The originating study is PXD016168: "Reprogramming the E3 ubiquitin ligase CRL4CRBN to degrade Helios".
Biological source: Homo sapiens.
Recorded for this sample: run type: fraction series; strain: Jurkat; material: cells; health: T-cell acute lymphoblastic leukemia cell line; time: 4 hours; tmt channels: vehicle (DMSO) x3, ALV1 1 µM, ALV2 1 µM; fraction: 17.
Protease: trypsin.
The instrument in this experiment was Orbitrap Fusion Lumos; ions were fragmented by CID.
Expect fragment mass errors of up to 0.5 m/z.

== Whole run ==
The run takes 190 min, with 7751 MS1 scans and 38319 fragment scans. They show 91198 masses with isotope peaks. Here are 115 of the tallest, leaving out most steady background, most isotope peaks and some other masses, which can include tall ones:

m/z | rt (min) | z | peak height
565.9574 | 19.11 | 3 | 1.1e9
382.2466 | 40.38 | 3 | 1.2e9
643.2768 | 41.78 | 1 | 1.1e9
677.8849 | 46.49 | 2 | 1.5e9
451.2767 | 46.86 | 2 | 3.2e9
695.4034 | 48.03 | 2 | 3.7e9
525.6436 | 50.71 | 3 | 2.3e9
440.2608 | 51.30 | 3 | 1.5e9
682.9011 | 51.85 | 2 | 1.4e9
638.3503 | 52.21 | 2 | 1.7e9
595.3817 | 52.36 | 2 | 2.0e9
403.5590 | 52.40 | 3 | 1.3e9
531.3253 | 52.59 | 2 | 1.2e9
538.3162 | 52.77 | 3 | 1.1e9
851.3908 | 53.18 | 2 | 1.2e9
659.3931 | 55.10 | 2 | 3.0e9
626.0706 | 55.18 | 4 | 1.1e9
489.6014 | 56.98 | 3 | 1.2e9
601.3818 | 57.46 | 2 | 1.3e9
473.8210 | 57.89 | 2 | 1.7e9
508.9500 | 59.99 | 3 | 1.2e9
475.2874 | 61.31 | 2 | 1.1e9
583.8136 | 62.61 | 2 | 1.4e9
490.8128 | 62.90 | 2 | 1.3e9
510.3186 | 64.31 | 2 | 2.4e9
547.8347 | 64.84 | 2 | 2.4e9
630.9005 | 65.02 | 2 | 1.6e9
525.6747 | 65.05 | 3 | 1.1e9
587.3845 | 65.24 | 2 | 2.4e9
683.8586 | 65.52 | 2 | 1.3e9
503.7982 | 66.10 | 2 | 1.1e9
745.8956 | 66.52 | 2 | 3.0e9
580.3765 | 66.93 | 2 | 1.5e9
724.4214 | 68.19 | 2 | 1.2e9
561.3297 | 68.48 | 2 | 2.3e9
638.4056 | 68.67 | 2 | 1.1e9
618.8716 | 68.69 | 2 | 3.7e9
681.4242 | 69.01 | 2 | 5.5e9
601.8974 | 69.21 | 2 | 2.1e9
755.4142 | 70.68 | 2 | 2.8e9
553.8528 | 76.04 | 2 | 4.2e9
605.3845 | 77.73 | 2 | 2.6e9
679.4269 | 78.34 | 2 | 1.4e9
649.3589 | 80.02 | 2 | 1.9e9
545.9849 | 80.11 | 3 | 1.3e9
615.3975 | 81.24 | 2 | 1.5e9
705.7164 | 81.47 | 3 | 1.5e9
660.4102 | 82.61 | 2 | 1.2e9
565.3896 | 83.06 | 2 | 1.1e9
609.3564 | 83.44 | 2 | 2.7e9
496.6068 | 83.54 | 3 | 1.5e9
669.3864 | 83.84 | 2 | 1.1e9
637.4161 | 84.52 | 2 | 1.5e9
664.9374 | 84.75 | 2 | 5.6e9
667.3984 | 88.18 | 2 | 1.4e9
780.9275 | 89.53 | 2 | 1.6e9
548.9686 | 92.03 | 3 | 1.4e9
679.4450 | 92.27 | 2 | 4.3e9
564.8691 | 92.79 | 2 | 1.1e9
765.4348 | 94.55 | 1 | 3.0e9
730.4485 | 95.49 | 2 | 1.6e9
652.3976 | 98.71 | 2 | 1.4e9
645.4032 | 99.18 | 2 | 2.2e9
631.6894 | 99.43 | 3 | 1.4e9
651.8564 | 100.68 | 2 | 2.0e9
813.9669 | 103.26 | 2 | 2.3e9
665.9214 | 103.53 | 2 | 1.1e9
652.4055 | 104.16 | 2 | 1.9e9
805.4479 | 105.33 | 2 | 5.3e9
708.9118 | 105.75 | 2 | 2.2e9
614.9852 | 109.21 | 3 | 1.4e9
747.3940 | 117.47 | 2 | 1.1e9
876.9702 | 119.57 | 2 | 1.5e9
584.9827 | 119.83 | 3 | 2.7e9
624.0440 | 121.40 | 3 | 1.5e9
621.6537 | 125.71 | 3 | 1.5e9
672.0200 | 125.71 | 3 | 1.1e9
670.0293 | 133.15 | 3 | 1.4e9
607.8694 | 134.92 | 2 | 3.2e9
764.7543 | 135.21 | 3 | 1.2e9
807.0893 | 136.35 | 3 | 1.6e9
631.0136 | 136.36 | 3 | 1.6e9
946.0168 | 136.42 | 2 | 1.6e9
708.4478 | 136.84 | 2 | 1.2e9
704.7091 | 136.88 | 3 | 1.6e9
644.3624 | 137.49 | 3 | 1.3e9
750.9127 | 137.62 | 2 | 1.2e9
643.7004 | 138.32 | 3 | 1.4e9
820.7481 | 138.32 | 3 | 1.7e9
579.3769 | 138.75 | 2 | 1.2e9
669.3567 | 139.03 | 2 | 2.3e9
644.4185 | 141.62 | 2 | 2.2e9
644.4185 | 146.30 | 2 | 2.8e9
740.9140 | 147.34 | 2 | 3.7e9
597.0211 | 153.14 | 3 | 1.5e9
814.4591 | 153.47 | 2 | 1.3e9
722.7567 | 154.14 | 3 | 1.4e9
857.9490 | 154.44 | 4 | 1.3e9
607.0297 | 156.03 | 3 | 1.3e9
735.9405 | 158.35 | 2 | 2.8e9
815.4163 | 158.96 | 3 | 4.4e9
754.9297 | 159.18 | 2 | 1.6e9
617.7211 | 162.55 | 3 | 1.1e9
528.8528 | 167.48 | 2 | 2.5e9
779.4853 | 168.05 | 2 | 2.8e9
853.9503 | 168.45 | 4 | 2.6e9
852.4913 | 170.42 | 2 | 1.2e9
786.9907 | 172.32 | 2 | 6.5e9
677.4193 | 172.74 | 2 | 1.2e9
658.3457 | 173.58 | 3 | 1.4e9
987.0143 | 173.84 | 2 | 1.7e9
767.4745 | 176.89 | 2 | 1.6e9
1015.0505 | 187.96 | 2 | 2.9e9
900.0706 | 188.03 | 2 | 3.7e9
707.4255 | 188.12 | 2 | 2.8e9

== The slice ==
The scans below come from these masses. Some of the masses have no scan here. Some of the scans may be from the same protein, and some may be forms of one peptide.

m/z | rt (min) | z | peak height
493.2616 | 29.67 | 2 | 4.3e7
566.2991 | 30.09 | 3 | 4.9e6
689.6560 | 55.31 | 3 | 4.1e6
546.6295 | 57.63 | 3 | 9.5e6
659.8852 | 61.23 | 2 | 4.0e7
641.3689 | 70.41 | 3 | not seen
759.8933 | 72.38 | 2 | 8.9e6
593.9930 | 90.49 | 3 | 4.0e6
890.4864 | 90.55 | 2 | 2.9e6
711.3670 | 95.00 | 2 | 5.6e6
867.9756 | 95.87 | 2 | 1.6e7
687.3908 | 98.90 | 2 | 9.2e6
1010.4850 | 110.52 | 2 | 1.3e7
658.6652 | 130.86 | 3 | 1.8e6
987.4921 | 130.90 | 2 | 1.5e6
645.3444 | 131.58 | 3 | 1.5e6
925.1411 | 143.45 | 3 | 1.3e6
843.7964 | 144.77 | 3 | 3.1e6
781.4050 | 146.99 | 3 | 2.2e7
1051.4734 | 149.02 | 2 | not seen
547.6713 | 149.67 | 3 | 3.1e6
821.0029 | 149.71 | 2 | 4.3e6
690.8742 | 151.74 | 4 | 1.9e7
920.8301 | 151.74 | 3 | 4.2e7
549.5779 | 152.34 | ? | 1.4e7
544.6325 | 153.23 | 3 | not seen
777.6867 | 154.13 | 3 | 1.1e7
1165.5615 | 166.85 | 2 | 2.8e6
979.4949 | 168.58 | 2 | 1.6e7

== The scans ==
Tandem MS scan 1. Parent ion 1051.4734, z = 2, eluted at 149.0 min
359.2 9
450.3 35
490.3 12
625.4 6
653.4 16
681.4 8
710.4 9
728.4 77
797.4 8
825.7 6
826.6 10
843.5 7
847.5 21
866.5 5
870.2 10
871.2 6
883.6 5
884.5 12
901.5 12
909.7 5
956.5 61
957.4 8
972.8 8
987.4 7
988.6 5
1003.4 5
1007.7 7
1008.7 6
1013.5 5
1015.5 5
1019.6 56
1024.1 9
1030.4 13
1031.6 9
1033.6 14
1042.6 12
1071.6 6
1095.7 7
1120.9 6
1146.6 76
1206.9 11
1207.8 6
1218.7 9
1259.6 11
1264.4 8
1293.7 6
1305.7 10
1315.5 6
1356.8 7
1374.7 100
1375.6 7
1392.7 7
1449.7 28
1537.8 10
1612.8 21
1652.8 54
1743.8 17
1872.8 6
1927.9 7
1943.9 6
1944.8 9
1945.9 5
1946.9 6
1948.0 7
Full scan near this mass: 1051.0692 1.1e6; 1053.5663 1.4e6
What each peak is: {"450.3": "y3", "728.4": "y5", "843.5": "y6", "956.5": "y7", "1071.6": "y8", "1218.7": "y9", "1305.7": "y10", "1392.7": "y11", "1449.7": "y12", "1612.8": "y13", "1743.8": "y14", "359.2": "b1", "490.3": "b2", "653.4": "b3", "710.4": "b4", "797.4": "b5", "884.5": "b6", "1031.6": "b7", "1146.6": "b8", "1259.6": "b9", "1374.7": "b10", "1537.8": "b11", "1652.8": "b12", "1927.9": "b14", "866.5": "b6-H2O", "1013.5": "b7-H2O", "1356.8": "b10-H2O", "625.4": "a3", "1042.6": "parent-H2O^2+", "957.4": "y7 isotope"}
Candidates:
1) (tmt)-EMYGSSFDLDYDFQR | 0.99
From: a variant or close relative of Heterogeneous nuclear ribonucleoproteins C1/C2 (HNRNPC, P07910)

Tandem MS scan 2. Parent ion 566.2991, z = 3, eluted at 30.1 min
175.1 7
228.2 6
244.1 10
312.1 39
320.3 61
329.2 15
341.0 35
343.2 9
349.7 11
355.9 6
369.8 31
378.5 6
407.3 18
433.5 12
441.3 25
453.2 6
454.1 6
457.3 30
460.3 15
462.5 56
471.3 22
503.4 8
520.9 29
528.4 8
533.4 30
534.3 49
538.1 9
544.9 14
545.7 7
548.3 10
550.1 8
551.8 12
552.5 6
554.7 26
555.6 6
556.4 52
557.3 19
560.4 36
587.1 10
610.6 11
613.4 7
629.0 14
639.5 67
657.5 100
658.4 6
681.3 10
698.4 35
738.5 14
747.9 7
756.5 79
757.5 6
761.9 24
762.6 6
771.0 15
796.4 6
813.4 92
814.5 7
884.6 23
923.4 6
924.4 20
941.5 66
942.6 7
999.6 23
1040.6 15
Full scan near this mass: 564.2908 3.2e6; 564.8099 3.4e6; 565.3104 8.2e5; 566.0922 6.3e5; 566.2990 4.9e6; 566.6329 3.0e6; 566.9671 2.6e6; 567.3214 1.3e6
What each peak is: {"175.1": "y1", "312.1": "y2", "441.3": "y3", "698.4": "y5", "349.7": "y5^2+", "813.4": "y6", "407.3": "y6^2+", "941.5": "y7", "471.3": "y7^2+", "1040.6": "y8", "520.9": "y8^2+", "343.2": "b1", "457.3": "b2", "556.4": "b3", "657.5": "b4", "329.2": "b4^2+", "756.5": "b5", "884.6": "b6", "999.6": "b7", "629.0": "b9^2+", "761.9": "b11^2+", "552.5": "y4-H2O", "681.3": "y5-NH3", "796.4": "y6-NH3", "923.4": "y7-H2O", "924.4": "y7-NH3", "639.5": "b4-H2O", "738.5": "b5-H2O", "528.4": "a3", "560.4": "parent-H2O^3+", "557.3": "b3 isotope", "658.4": "b4 isotope", "757.5": "b5 isotope", "814.5": "y6 isotope", "942.6": "y7 isotope"}
Candidates:
1) (tmt)-LNVTVQDQEEHR | 0.99
From: Ethanolamine kinase 1 (ETNK1, Q9HBU6)

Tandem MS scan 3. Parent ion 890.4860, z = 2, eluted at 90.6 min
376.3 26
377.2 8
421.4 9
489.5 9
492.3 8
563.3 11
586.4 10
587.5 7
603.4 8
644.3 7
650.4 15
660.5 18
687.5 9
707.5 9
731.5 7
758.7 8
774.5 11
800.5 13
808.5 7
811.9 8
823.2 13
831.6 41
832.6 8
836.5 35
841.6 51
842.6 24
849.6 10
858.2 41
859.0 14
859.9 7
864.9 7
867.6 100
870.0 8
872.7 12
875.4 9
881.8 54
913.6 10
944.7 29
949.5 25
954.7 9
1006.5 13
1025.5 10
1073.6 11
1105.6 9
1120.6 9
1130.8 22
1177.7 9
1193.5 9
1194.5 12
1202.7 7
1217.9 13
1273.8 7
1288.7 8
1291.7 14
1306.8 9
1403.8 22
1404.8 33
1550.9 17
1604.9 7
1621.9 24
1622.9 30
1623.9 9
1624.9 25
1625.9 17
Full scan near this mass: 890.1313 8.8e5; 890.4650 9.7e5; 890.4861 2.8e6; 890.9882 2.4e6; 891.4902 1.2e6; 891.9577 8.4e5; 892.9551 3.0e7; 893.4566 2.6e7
What each peak is: {"376.3": "y1", "489.5": "y2", "603.4": "y3", "660.5": "y4", "774.5": "y5", "831.6": "y6", "944.7": "y7", "1073.6": "y8", "1130.8": "y9", "1288.7": "y11", "1403.8": "y12", "492.3": "b2", "563.3": "b3", "650.4": "b4", "707.5": "b5", "836.5": "b6", "949.5": "b7", "1006.5": "b8", "1120.6": "b9", "1177.7": "b10", "1291.7": "b11", "1404.8": "b12", "586.4": "y3-NH3", "1273.8": "b11-H2O", "808.5": "a6", "881.8": "parent-H2O^2+", "832.6": "y6 isotope"}
Candidates:
1) (tmt)-FS(fo)ASGELGNGNIK(tmt) | 0.90
From: Proliferating cell nuclear antigen (PCNA, P12004)

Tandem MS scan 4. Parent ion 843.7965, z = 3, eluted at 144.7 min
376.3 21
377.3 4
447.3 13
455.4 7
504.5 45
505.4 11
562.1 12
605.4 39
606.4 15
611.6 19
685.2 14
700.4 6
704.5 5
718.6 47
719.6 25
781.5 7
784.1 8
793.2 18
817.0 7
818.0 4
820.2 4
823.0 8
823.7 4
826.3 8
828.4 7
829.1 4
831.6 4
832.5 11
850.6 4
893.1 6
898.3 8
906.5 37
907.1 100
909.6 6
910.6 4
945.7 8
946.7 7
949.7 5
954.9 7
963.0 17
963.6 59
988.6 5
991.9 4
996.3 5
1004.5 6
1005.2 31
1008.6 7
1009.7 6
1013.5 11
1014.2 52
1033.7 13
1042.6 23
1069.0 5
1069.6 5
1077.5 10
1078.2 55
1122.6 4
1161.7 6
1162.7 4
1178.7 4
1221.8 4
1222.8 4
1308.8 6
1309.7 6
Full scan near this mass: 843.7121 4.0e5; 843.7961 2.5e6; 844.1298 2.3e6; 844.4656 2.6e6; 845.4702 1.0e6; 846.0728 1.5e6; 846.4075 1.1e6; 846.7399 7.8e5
What each peak is: {"376.3": "y1", "447.3": "y2", "504.5": "y3", "605.4": "y4", "718.6": "y5", "831.6": "y6", "945.7": "y7", "1161.7": "y9", "1308.8": "y10", "704.5": "y11^2+", "781.5": "b5", "909.6": "b6", "455.4": "b6^2+", "1008.6": "b7", "1122.6": "b8", "562.1": "b8^2+", "1221.8": "b9", "611.6": "b9^2+", "685.2": "b10^2+", "793.2": "b12^2+", "906.5": "b14^2+", "963.0": "b15^2+", "1013.5": "b16^2+", "1077.5": "b18^2+", "700.4": "y5-H2O", "784.1": "b12-H2O^2+", "377.3": "y1 isotope", "505.4": "y3 isotope", "606.4": "y4 isotope", "719.6": "y5 isotope", "910.6": "b6 isotope", "1162.7": "y9 isotope"}
Candidates:
1) (tmt)-HSVEVQVNVM(ox)SENILTGAK(tmt) | 0.99
From: Cytosolic acyl coenzyme A thioester hydrolase (ACOT7, O00154)

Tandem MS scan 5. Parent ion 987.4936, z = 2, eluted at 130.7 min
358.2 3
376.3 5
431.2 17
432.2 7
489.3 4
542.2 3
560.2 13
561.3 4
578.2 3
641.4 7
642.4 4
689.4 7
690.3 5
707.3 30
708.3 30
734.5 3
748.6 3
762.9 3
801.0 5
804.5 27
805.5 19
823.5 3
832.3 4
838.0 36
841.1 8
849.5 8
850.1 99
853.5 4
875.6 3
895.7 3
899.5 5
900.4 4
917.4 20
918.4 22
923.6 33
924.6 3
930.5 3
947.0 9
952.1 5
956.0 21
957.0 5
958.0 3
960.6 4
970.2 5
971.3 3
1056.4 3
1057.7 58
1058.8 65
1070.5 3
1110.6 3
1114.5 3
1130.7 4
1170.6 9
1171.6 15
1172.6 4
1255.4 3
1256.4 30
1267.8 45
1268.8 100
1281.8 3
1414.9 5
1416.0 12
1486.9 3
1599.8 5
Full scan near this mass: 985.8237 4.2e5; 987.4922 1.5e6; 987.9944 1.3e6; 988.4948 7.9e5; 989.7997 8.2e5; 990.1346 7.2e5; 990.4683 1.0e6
What each peak is: {"376.3": "y1", "804.5": "y5", "960.6": "y7", "1057.7": "y8", "1267.8": "y10", "1414.9": "y11", "708.3": "y11^2+", "801.0": "y13^2+", "849.5": "y14^2+", "560.2": "b5", "707.3": "b6", "917.4": "b8", "1170.6": "b11", "358.2": "y1-H2O", "689.4": "b6-H2O", "899.5": "b8-H2O", "561.3": "b5 isotope"}
Candidates:
1) (ac)-SM(ox)PDAM(ox)PLPGVGEELK(tmt) | 0.99
From: S-adenosylhomocysteine hydrolase-like protein 1 (AHCYL1, O43865)

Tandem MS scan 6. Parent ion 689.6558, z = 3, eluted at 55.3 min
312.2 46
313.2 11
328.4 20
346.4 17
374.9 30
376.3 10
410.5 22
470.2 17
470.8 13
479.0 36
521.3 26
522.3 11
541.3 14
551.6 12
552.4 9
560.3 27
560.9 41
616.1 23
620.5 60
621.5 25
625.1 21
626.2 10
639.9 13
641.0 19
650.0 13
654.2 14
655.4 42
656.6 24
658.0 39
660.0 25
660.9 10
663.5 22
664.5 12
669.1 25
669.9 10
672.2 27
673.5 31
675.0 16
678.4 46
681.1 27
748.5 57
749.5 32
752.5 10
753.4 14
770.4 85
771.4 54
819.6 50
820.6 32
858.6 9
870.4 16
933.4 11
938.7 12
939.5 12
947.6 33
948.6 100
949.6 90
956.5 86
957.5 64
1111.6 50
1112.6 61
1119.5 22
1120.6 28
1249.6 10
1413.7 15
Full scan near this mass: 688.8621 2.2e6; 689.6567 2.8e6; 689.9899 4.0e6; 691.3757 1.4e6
What each peak is: {"312.2": "y2", "541.3": "y4", "655.4": "y5", "328.4": "y5^2+", "770.4": "y6", "956.5": "y7", "479.0": "y7^2+", "1119.5": "y8", "560.3": "y8^2+", "625.1": "y9^2+", "521.3": "b2", "620.5": "b3", "346.4": "b4^2+", "748.5": "b5", "374.9": "b5^2+", "819.6": "b6", "410.5": "b6^2+", "948.6": "b7", "1111.6": "b8", "752.5": "y6-H2O", "753.4": "y6-NH3", "663.5": "a4", "522.3": "b2 isotope", "621.5": "b3 isotope", "749.5": "b5 isotope", "771.4": "y6 isotope", "820.6": "b6 isotope", "957.5": "y7 isotope"}
Candidates:
1) (tmt)-YQVAGAEYWDNNDHR | 0.99
From: Protein phosphatase 1 regulatory subunit 3D (PPP1R3D, O95685)

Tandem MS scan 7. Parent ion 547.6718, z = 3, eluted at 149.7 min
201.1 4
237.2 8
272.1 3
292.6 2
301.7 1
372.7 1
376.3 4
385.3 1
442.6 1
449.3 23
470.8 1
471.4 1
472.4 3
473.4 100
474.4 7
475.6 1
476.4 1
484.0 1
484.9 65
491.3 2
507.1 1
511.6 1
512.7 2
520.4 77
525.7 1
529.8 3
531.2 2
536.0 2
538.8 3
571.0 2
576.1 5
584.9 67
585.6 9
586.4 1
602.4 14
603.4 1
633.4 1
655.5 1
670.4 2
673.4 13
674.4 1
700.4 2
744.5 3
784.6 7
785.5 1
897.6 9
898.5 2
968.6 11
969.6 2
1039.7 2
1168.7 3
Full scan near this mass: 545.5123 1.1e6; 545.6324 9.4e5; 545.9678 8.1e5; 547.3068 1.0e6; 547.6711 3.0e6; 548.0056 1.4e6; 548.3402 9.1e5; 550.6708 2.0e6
What each peak is: {"376.3": "y1", "473.4": "y2", "237.2": "y2^2+", "602.4": "y3", "673.4": "y4", "744.5": "y5", "670.4": "b4", "784.6": "b5", "897.6": "b6", "449.3": "b6^2+", "968.6": "b7", "484.9": "b7^2+", "1039.7": "b8", "520.4": "b8^2+", "1168.7": "b9", "584.9": "b9^2+", "474.4": "y2 isotope", "603.4": "y3 isotope", "674.4": "y4 isotope", "785.5": "b5 isotope", "898.5": "b6 isotope", "969.6": "b7 isotope"}
Candidates:
1) (tmt)-VLDINLAAEPK(tmt) | 0.99
From: Heterogeneous nuclear ribonucleoproteins C1/C2 (HNRNPC, P07910)

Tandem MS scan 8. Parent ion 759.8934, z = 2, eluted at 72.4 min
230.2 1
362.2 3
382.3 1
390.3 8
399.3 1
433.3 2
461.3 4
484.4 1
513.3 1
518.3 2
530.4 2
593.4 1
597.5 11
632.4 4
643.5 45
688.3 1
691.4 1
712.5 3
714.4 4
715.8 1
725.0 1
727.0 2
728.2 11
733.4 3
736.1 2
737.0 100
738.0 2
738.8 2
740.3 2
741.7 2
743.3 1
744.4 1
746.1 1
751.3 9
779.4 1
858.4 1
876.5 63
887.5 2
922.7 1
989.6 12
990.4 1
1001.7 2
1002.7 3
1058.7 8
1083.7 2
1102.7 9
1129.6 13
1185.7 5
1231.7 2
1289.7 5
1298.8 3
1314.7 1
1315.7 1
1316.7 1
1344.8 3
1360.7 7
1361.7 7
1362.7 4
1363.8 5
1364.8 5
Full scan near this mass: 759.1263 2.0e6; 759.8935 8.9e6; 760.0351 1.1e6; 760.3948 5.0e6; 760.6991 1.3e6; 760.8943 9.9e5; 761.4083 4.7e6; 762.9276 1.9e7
What each peak is: {"643.5": "y5", "1001.7": "y8", "1058.7": "y9", "1129.6": "y10", "390.3": "b1", "461.3": "b2", "632.4": "b4", "876.5": "b6", "989.6": "b7", "1102.7": "b8", "1231.7": "b9", "1344.8": "b10", "362.2": "a1", "733.4": "a5", "751.3": "parent-H2O^2+", "990.4": "b7 isotope"}
Candidates:
1) (tmt)-C(cam)AGNEDIIT(fo)LR | 0.85
From: Proliferating cell nuclear antigen (PCNA, P12004)

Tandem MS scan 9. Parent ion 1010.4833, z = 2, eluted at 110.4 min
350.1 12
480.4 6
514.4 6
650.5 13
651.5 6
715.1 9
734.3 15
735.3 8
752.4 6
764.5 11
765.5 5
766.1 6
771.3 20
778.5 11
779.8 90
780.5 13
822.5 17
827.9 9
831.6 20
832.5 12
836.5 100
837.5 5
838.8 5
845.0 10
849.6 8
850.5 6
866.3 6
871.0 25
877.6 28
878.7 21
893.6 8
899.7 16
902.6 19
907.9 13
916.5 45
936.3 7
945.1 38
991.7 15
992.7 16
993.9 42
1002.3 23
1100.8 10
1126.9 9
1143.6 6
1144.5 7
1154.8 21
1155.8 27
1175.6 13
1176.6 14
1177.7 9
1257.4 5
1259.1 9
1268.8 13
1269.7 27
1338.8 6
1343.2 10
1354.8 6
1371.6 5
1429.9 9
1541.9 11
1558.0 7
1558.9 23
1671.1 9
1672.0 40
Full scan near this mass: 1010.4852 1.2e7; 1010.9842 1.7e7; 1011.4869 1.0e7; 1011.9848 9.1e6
What each peak is: {"350.1": "y3", "752.4": "y6", "866.3": "y7", "1143.6": "y9", "480.4": "b2", "650.5": "b4", "764.5": "b5", "877.6": "b6", "991.7": "b7", "1154.8": "b8", "1268.8": "b9", "715.1": "b10^2+", "1558.0": "b11", "779.8": "b11^2+", "1671.1": "b12", "734.3": "y6-H2O", "849.6": "a6", "651.5": "b4 isotope", "765.5": "b5 isotope"}
Candidates:
1) (tmt)-LHGLNINYNC(cam)EIC(cam)GN | 0.99
From: Splicing factor 3A subunit 3 (SF3A3, Q12874)

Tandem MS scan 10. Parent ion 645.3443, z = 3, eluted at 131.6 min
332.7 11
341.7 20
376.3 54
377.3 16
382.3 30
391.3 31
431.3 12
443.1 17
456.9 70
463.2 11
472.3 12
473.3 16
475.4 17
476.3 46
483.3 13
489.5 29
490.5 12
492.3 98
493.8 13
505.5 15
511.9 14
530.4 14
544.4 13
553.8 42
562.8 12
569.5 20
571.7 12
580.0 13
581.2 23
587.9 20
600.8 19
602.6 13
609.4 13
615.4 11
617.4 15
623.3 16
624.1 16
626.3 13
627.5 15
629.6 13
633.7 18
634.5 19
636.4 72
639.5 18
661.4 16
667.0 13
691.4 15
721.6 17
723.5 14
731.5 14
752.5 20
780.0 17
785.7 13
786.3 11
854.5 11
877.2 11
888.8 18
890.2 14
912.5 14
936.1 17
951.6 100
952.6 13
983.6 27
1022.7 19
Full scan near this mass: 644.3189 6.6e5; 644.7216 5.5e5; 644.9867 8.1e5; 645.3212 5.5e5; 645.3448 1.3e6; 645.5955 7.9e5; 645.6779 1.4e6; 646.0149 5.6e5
What each peak is: {"431.3": "y3", "544.4": "y4", "691.4": "y5", "854.5": "y6", "951.6": "y7", "476.3": "y7^2+", "1022.7": "y8", "511.9": "y8^2+", "391.3": "b5^2+", "912.5": "b6", "456.9": "b6^2+", "983.6": "b7", "492.3": "b7^2+", "752.5": "b11^2+", "639.5": "parent-H2O^3+", "952.6": "y7 isotope"}
Candidates:
1) (tmt)-DLHSVMAPYFLQQR | 0.99
From: Polyamine-modulated factor 1 (PMF1, Q6P1K2)

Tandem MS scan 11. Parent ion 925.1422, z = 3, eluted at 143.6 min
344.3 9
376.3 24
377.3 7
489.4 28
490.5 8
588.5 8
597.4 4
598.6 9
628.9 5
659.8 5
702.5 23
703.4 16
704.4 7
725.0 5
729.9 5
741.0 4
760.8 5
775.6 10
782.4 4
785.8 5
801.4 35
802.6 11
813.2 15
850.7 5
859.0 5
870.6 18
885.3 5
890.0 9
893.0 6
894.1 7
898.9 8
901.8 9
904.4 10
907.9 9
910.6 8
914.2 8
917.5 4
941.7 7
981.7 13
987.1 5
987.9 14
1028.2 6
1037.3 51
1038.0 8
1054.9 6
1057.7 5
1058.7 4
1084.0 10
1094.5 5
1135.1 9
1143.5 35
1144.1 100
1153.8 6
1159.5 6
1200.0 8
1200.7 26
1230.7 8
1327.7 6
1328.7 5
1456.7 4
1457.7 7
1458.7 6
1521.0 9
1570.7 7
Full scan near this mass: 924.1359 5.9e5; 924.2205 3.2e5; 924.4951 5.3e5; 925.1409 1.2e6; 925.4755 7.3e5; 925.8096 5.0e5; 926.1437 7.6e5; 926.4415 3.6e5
What each peak is: {"376.3": "y1", "489.4": "y2", "588.5": "y3", "702.5": "y4", "801.4": "y5", "1057.7": "y7", "344.3": "b1", "597.4": "b4", "628.9": "b11^2+", "1327.7": "b12", "1456.7": "b13", "859.0": "b15^2+", "987.1": "b17^2+", "1143.5": "b20^2+", "1200.0": "b21^2+", "907.9": "y14-H2O^2+", "914.2": "b16-H2O^2+", "377.3": "y1 isotope", "490.5": "y2 isotope", "1058.7": "y7 isotope", "1328.7": "b12 isotope"}
Candidates:
1) (tmt)-NPGVGN(deam)GDDEAAELM(ox)QQVNVLK(tmt) | 0.90
From: Microtubule-associated protein RP/EB family member 1 (MAPRE1, Q15691)

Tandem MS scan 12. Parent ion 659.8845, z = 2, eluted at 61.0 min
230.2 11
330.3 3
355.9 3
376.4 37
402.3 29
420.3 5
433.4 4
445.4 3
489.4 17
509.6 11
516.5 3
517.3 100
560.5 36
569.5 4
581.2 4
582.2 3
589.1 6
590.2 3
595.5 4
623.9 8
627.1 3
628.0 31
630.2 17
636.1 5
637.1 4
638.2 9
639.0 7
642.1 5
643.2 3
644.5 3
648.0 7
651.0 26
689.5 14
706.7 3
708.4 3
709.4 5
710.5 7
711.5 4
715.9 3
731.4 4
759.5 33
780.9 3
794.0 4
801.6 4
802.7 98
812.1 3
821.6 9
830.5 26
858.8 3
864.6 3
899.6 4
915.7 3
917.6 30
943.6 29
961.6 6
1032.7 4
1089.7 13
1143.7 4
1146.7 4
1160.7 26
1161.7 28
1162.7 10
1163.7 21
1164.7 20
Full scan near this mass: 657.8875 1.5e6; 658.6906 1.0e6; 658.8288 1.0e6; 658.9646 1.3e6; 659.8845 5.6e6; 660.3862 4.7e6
What each peak is: {"376.4": "y1", "489.4": "y2", "560.5": "y3", "689.5": "y4", "802.7": "y5", "917.6": "y6", "1032.7": "y7", "402.3": "b2", "517.3": "b3", "759.5": "b5", "830.5": "b6", "943.6": "b7", "899.6": "y6-H2O", "731.4": "a5", "651.0": "parent-H2O^2+"}
Candidates:
1) (tmt)-GDDLQ(deam)AIK(tmt) | 0.99
From: Heterogeneous nuclear ribonucleoproteins C1/C2 (HNRNPC, P07910) (or a close relative)

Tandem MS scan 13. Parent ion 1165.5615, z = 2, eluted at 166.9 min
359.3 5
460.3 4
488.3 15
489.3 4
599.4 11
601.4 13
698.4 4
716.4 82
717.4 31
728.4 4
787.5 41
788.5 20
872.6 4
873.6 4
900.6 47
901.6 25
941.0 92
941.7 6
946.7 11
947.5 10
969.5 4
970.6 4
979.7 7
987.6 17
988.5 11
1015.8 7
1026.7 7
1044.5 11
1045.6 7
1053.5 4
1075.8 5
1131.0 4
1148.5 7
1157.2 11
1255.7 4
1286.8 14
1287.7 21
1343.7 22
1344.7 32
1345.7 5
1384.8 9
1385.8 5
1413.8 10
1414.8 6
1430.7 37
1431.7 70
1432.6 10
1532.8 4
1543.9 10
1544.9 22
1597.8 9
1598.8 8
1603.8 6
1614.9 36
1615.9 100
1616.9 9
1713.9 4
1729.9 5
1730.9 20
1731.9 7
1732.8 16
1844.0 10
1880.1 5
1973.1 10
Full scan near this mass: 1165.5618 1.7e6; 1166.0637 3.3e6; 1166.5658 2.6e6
What each peak is: {"599.4": "y4", "728.4": "y5", "946.7": "y7", "1286.8": "y10", "1343.7": "y11", "1430.7": "y12", "1543.9": "y13", "1614.9": "y14", "1729.9": "y15", "359.3": "b1", "488.3": "b2", "601.4": "b3", "716.4": "b4", "787.5": "b5", "900.6": "b6", "987.6": "b7", "1044.5": "b8", "1255.7": "b10", "1384.8": "b11", "1731.9": "b14", "1413.8": "y12-NH3", "1597.8": "y14-NH3", "698.4": "b4-H2O", "969.5": "b7-H2O", "1026.7": "b8-H2O", "1713.9": "b14-H2O", "460.3": "a2", "872.6": "a6", "489.3": "b2 isotope", "717.4": "b4 isotope", "788.5": "b5 isotope", "901.6": "b6 isotope", "988.5": "b7 isotope", "1045.6": "b8 isotope", "1385.8": "b11 isotope", "1414.8": "y12-NH3 isotope", "1598.8": "y14-NH3 isotope"}
Candidates:
1) (tmt)-EELN(deam)AISGPNEFAEFYNR | 0.99
From: Splicing factor 3A subunit 3 (SF3A3, Q12874)

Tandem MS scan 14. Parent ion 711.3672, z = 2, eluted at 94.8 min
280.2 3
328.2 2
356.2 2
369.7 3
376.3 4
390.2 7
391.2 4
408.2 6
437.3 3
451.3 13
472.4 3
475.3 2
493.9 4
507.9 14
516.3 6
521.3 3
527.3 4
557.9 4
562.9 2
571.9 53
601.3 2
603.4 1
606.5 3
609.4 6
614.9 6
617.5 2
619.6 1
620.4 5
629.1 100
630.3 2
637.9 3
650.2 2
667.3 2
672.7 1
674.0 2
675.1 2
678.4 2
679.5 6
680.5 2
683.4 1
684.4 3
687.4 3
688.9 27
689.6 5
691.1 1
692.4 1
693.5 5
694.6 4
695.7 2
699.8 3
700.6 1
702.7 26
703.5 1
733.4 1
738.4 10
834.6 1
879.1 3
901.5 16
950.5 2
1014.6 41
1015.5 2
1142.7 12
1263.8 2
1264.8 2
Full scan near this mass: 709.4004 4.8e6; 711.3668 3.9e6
What each peak is: {"280.2": "y2", "408.2": "y3", "521.3": "y4", "684.4": "y5", "950.5": "y7", "472.4": "b2", "609.4": "b3", "738.4": "b4", "369.7": "b4^2+", "901.5": "b5", "451.3": "b5^2+", "1014.6": "b6", "507.9": "b6^2+", "1142.7": "b7", "571.9": "b7^2+", "629.1": "b8^2+", "390.2": "y3-H2O", "702.7": "parent-H2O^2+", "1015.5": "b6 isotope"}
Candidates:
1) (tmt)-LEHEYIQNF | 0.99
From: Microtubule-associated protein RP/EB family member 1 (MAPRE1, Q15691)

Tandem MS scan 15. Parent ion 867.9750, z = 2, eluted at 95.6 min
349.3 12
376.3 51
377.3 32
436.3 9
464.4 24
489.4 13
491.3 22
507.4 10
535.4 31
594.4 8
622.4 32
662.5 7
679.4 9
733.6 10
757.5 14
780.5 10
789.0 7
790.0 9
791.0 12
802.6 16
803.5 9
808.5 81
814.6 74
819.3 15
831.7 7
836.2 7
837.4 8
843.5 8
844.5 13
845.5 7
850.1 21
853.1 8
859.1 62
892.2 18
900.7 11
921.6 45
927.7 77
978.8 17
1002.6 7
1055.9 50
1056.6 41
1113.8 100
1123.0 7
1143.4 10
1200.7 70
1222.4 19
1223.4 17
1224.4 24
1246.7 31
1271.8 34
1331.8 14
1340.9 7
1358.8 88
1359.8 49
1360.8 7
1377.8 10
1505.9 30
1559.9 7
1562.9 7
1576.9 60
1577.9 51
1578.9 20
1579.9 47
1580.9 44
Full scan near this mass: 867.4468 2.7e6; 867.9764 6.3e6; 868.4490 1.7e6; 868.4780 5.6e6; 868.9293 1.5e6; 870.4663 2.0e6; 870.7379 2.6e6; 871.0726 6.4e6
What each peak is: {"376.3": "y1", "489.4": "y2", "757.5": "y5", "814.6": "y6", "927.7": "y7", "1056.6": "y8", "1113.8": "y9", "1200.7": "y10", "1271.8": "y11", "1358.8": "y12", "464.4": "b2", "535.4": "b3", "622.4": "b4", "679.4": "b5", "808.5": "b6", "921.6": "b7", "1246.7": "b11", "1340.9": "y12-H2O", "662.5": "b5-NH3", "349.3": "a1", "436.3": "a2", "507.4": "a3", "594.4": "a4", "780.5": "a6", "859.1": "parent-H2O^2+"}
Candidates:
1) (tmt)-FSASGELGNGN(-nh3)IK(tmt) | 0.35
2) (tmt)-FSASGELGN(-nh3)GNIK(tmt) | 0.35
From: Proliferating cell nuclear antigen (PCNA, P12004), if the peptide is right

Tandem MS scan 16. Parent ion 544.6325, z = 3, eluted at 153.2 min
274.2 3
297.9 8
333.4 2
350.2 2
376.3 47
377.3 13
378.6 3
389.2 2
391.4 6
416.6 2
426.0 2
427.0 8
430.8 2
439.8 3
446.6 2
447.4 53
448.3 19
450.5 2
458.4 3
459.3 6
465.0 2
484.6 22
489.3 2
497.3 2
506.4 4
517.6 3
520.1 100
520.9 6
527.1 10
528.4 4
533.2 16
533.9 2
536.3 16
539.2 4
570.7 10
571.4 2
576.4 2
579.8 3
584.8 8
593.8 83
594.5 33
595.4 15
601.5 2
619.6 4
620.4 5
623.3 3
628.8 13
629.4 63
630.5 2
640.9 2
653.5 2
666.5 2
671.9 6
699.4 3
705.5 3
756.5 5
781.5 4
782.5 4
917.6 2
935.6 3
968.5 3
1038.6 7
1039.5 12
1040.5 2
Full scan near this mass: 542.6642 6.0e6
What each peak is: {"376.3": "y1", "447.4": "y2", "594.5": "y3", "297.9": "y3^2+", "506.4": "b2", "653.5": "b3", "781.5": "b4", "484.6": "b6^2+", "1038.6": "b7", "520.1": "b7^2+", "593.8": "b8^2+", "628.8": "b9^2+ or y9^2+", "448.3": "y2 isotope", "595.4": "y3 isotope"}
Candidates:
1) (tmt)-FEFQADAFAK(tmt) | 0.99
From: CAAX prenyl protease 1 homolog (ZMPSTE24, O75844)

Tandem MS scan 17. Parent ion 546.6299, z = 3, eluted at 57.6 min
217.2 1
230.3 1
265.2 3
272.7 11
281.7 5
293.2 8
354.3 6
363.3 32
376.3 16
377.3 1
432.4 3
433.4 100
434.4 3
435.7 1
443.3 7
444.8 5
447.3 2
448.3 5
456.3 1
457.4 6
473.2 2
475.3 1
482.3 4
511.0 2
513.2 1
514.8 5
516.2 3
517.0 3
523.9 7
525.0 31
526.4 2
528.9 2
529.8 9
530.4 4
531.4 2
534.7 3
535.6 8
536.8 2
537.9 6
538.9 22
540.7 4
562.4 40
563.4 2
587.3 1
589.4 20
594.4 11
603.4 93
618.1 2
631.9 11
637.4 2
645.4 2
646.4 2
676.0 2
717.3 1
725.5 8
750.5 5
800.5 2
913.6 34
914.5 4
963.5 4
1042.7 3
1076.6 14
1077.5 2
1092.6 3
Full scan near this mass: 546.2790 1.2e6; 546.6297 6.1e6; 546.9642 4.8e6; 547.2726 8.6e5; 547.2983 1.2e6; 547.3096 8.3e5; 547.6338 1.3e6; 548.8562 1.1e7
What each peak is: {"376.3": "y1", "433.4": "y2", "562.4": "y3", "281.7": "y3^2+", "725.5": "y4", "363.3": "y4^2+", "444.8": "y5^2+", "637.4": "b6", "750.5": "b7", "913.6": "b8", "457.4": "b8^2+", "1076.6": "b9", "538.9": "b9^2+", "603.4": "b10^2+", "631.9": "b11^2+", "272.7": "y3-H2O^2+", "529.8": "b9-H2O^2+", "594.4": "b10-H2O^2+", "377.3": "y1 isotope", "434.4": "y2 isotope", "563.4": "y3 isotope", "914.5": "b8 isotope", "1077.5": "b9 isotope"}
Candidates:
1) LTIHGDLYYEGK(tmt) | 0.99
From: Splicing factor 3B subunit 2 (SF3B2, Q13435)

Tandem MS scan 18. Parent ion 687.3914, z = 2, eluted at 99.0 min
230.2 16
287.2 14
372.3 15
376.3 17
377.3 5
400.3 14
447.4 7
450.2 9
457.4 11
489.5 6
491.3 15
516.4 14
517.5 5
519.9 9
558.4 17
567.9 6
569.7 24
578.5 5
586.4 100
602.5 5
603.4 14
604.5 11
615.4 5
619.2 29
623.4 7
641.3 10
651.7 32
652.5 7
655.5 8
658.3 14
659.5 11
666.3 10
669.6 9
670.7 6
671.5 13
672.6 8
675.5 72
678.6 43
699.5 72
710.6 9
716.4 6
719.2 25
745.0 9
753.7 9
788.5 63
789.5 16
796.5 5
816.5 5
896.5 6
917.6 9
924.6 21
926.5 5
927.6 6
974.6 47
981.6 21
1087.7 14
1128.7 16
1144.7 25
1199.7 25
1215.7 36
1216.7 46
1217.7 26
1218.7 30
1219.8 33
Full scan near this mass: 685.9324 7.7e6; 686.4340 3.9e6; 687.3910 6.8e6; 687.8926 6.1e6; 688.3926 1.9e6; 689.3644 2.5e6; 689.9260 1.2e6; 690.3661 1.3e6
What each peak is: {"450.2": "y4", "578.5": "y5", "675.5": "y6", "788.5": "y7", "917.6": "y8", "974.6": "y9", "1087.7": "y10", "287.2": "b1", "400.3": "b2", "457.4": "b3", "586.4": "b4", "699.5": "b5", "796.5": "b6", "924.6": "b7", "981.6": "b8", "1128.7": "b9", "1199.7": "b10", "376.3": "y3-NH3", "372.3": "a2", "558.4": "a4", "671.5": "a5", "678.6": "parent-H2O^2+", "377.3": "y3-NH3 isotope", "789.5": "y7 isotope"}
Candidates:
1) (tmt)-GLGELPQGFAR | 0.99
From: Rab GDP dissociation inhibitor beta (GDI2, P50395) (or a close relative)

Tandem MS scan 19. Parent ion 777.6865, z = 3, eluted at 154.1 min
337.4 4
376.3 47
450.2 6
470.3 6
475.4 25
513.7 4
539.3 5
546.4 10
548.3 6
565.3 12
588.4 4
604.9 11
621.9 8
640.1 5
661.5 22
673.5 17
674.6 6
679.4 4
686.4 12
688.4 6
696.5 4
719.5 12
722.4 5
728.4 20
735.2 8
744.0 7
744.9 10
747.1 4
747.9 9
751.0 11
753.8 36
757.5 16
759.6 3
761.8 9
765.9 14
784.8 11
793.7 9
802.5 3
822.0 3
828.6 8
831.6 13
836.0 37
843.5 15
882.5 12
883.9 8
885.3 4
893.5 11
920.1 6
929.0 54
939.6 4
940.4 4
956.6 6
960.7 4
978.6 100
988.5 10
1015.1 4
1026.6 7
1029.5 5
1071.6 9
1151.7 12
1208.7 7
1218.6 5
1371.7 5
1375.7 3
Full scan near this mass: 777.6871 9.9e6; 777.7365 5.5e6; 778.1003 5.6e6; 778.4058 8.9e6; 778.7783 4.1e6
Compared with scan 1, the neutral mass is about 229.11 Da heavier. The peaks in common include that scan's y3, y5, y6, y7, y8 and y9. Shifted by that mass: that scan's b1 to 588.4 (b4 here), b2 to 719.5 (b5 here), b3 to 882.5 (b6 here), b4 to 939.6 (b7 here), b5 to 1026.6 (b8 here).
What each peak is: {"450.2": "y3", "565.3": "y4", "728.4": "y5", "843.5": "y6", "956.6": "y7", "1071.6": "y8", "1218.6": "y9", "588.4": "b4", "719.5": "b5", "882.5": "b6", "939.6": "b7", "1026.6": "b8", "1375.7": "b11", "744.9": "b12^2+", "802.5": "b13^2+", "883.9": "b14^2+", "1015.1": "b16^2+", "621.9": "b10-H2O^2+", "679.4": "b11-H2O^2+"}
Candidates:
1) (tmt)-SAAEMYGSSFDLDYDFQR | 0.90
From: a variant or close relative of Heterogeneous nuclear ribonucleoproteins C1/C2 (HNRNPC, P07910)

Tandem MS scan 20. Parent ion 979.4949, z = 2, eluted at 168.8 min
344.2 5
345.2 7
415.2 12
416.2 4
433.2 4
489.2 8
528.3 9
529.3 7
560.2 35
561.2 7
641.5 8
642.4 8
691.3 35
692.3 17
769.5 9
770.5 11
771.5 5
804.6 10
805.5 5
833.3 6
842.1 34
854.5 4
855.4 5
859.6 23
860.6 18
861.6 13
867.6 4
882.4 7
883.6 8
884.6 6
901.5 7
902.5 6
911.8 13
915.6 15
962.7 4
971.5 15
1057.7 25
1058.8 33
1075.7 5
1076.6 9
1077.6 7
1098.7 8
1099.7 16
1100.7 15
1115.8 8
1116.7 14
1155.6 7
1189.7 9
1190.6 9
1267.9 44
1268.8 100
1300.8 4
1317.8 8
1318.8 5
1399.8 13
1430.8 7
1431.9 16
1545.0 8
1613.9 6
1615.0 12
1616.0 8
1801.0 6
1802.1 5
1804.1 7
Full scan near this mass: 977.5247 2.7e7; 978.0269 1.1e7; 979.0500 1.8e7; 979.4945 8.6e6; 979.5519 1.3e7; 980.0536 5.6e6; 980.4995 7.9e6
Against scan 5, this peptide measures about 16.00 Da lighter. Recurring here: scan 5's b5, y5, y8 and y10. Moved by the same mass: scan 5's b6 to 691.3, b8 to 901.5.
What each peak is: {"804.6": "y5", "1057.7": "y8", "1267.9": "y10", "489.2": "b4", "560.2": "b5", "691.3": "b6", "901.5": "b8", "770.5": "b7-H2O", "561.2": "b5 isotope", "692.3": "b6 isotope", "771.5": "b7-H2O isotope", "805.5": "y5 isotope"}
Candidates:
1) (ac)-SM(ox)PDAMPLPGVGEELK(tmt) | 0.80
2) (ac)-SMPDAM(ox)PLPGVGEELK(tmt) | 0.05
From: S-adenosylhomocysteine hydrolase-like protein 1 (AHCYL1, O43865)

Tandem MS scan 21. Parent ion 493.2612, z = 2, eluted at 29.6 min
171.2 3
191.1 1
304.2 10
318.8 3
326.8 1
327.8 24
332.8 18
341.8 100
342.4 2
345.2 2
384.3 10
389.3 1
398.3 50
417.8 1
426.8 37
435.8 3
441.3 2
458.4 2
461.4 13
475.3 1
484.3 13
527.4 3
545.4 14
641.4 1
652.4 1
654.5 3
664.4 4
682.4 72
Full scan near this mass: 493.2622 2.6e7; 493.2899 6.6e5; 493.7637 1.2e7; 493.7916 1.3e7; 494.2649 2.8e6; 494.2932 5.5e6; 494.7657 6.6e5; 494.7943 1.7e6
What each peak is: {"191.1": "y2", "304.2": "y3", "441.3": "y4", "345.2": "b1", "458.4": "b2", "545.4": "b3", "682.4": "b4", "341.8": "b4^2+", "398.3": "b5^2+", "426.8": "b6^2+", "527.4": "b3-H2O", "664.4": "b4-H2O", "332.8": "b4-H2O^2+", "654.5": "a4", "484.3": "parent-H2O^2+"}
Candidates:
1) (tmt)-DLSHIGD | 0.99
From: Proliferating cell nuclear antigen (PCNA, P12004)

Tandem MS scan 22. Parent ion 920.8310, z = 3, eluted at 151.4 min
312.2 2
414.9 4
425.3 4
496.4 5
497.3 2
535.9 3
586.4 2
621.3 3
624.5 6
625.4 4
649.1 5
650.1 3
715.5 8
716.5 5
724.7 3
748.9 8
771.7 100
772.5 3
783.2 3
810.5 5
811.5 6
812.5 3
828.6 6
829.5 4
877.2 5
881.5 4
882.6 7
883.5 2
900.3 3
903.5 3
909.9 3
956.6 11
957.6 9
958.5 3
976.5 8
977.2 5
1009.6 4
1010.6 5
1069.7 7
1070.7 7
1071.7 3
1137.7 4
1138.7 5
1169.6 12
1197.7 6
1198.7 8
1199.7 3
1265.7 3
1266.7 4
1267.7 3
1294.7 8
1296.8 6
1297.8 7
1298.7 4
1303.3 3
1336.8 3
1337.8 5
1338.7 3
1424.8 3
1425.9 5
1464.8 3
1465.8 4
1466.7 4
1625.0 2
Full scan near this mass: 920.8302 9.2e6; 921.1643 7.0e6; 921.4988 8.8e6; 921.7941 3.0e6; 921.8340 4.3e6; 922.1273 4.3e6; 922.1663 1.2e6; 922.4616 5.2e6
What each peak is: {"312.2": "y2", "425.3": "y3", "496.4": "y4", "624.5": "y5", "881.5": "y7", "1009.6": "y8", "1137.7": "y9", "1265.7": "y10", "1336.8": "y11", "1464.8": "y12", "586.4": "b3", "715.5": "b4", "828.6": "b5", "956.6": "b6", "1069.7": "b7", "1197.7": "b8", "1296.8": "b9", "1424.8": "b10", "748.9": "b11^2+", "811.5": "b5-NH3", "1169.6": "a8", "497.3": "y4 isotope", "829.5": "b5 isotope"}
Candidates:
1) (tmt)-QVEELQLQVQAQQQAWQALHR | 0.99
From: Polyamine-modulated factor 1 (PMF1, Q6P1K2)

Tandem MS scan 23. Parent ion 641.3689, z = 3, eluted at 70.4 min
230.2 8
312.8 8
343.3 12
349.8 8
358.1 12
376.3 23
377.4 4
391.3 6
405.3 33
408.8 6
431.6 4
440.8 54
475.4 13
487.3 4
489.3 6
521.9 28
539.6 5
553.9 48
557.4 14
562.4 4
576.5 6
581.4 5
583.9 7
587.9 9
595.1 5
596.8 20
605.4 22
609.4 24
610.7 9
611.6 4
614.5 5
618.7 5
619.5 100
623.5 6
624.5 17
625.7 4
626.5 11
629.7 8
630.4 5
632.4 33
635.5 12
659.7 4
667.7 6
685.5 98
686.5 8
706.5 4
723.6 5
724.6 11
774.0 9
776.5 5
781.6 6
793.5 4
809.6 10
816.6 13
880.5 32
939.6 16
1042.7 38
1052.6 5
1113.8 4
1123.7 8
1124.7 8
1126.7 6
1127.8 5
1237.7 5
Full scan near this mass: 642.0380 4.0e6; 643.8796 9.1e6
What each peak is: {"376.3": "y1", "475.4": "y2", "685.5": "y4", "343.3": "y4^2+", "816.6": "y5", "408.8": "y5^2+", "1042.7": "y7", "521.9": "y7^2+", "1113.8": "y8", "557.4": "y8^2+", "487.3": "b3", "624.5": "b4", "312.8": "b4^2+", "809.6": "b6", "405.3": "b6^2+", "880.5": "b7", "440.8": "b7^2+", "489.3": "b8^2+", "553.9": "b9^2+", "1237.7": "b10", "619.5": "b10^2+", "724.6": "b12^2+", "774.0": "b13^2+", "635.5": "parent-H2O^3+", "377.4": "y1 isotope", "625.7": "b4 isotope", "686.5": "y4 isotope"}
Candidates:
1) (tmt)-SVAHGQAPEMPLVK(tmt) | 0.99
From: Lysine-rich nucleolar protein 1 (KNOP1, Q1ED39)

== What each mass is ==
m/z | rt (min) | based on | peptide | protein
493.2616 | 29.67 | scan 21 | (tmt)-DLSHIGD | PCNA
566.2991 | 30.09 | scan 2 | (tmt)-LNVTVQDQEEHR | ETNK1
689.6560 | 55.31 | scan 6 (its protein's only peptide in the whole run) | (tmt)-YQVAGAEYWDNNDHR | PPP1R3D (rests on one peptide)
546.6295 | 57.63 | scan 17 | LTIHGDLYYEGK(tmt) | SF3B2
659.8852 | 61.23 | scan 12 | (tmt)-GDDLQ(deam)AIK(tmt) | HNRNPC (or a close relative)
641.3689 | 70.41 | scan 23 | (tmt)-SVAHGQAPEMPLVK(tmt) | KNOP1
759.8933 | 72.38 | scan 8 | (tmt)-C(cam)AGNEDIIT(fo)LR | PCNA
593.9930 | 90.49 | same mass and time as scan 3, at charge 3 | (tmt)-FS(fo)ASGELGNGNIK(tmt) | PCNA
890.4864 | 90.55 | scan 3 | (tmt)-FS(fo)ASGELGNGNIK(tmt) | PCNA
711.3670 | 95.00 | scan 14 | (tmt)-LEHEYIQNF | MAPRE1
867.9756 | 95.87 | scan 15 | (tmt)-FSASGELGNGN(-nh3)IK(tmt) (only a guess) | PCNA, if the peptide is right
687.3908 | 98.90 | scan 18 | (tmt)-GLGELPQGFAR | GDI2 (or a close relative)
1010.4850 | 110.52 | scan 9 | (tmt)-LHGLNINYNC(cam)EIC(cam)GN | SF3A3
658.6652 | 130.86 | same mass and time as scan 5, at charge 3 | (ac)-SM(ox)PDAM(ox)PLPGVGEELK(tmt) | AHCYL1
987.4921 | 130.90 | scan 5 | (ac)-SM(ox)PDAM(ox)PLPGVGEELK(tmt) | AHCYL1
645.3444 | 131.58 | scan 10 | (tmt)-DLHSVMAPYFLQQR | PMF1
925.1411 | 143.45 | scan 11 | (tmt)-NPGVGN(deam)GDDEAAELM(ox)QQVNVLK(tmt) | MAPRE1
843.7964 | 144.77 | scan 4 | (tmt)-HSVEVQVNVM(ox)SENILTGAK(tmt) | ACOT7
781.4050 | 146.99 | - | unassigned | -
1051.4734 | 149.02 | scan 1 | (tmt)-EMYGSSFDLDYDFQR | a variant or close relative of HNRNPC
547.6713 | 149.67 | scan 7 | (tmt)-VLDINLAAEPK(tmt) | HNRNPC
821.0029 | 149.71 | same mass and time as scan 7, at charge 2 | (tmt)-VLDINLAAEPK(tmt) | HNRNPC
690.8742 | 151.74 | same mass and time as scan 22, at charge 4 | (tmt)-QVEELQLQVQAQQQAWQALHR | PMF1
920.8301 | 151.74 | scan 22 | (tmt)-QVEELQLQVQAQQQAWQALHR | PMF1
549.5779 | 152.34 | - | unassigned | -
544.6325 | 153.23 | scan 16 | (tmt)-FEFQADAFAK(tmt) | ZMPSTE24
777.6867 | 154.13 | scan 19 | (tmt)-SAAEMYGSSFDLDYDFQR | a variant or close relative of HNRNPC
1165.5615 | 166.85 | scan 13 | (tmt)-EELN(deam)AISGPNEFAEFYNR | SF3A3
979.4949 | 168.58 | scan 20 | (ac)-SM(ox)PDAMPLPGVGEELK(tmt) (site uncertain) | AHCYL1

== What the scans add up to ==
- Scans 1, 7, 12 and 19: 4 peptides of Heterogeneous nuclear ribonucleoproteins C1/C2 (HNRNPC, P07910) or of its close relatives.
- Scans 3, 8 and 21: 3 peptides of Proliferating cell nuclear antigen (PCNA, P12004). These scans cover residues 81-91, 150-156 and 169-181 of its 261 residues. Scan 15 may belong here too.
- Scans 9 and 13: 2 peptides of Splicing factor 3A subunit 3 (SF3A3, Q12874). These scans cover residues 70-87 and 399-413 of its 501 residues.
- Scans 10 and 22: 2 peptides of Polyamine-modulated factor 1 (PMF1, Q6P1K2). These scans cover residues 132-145 and 172-192 of its 205 residues.
- Scans 11 and 14: 2 peptides of Microtubule-associated protein RP/EB family member 1 (MAPRE1, Q15691). These scans cover residues 67-75 and 183-204 of its 268 residues.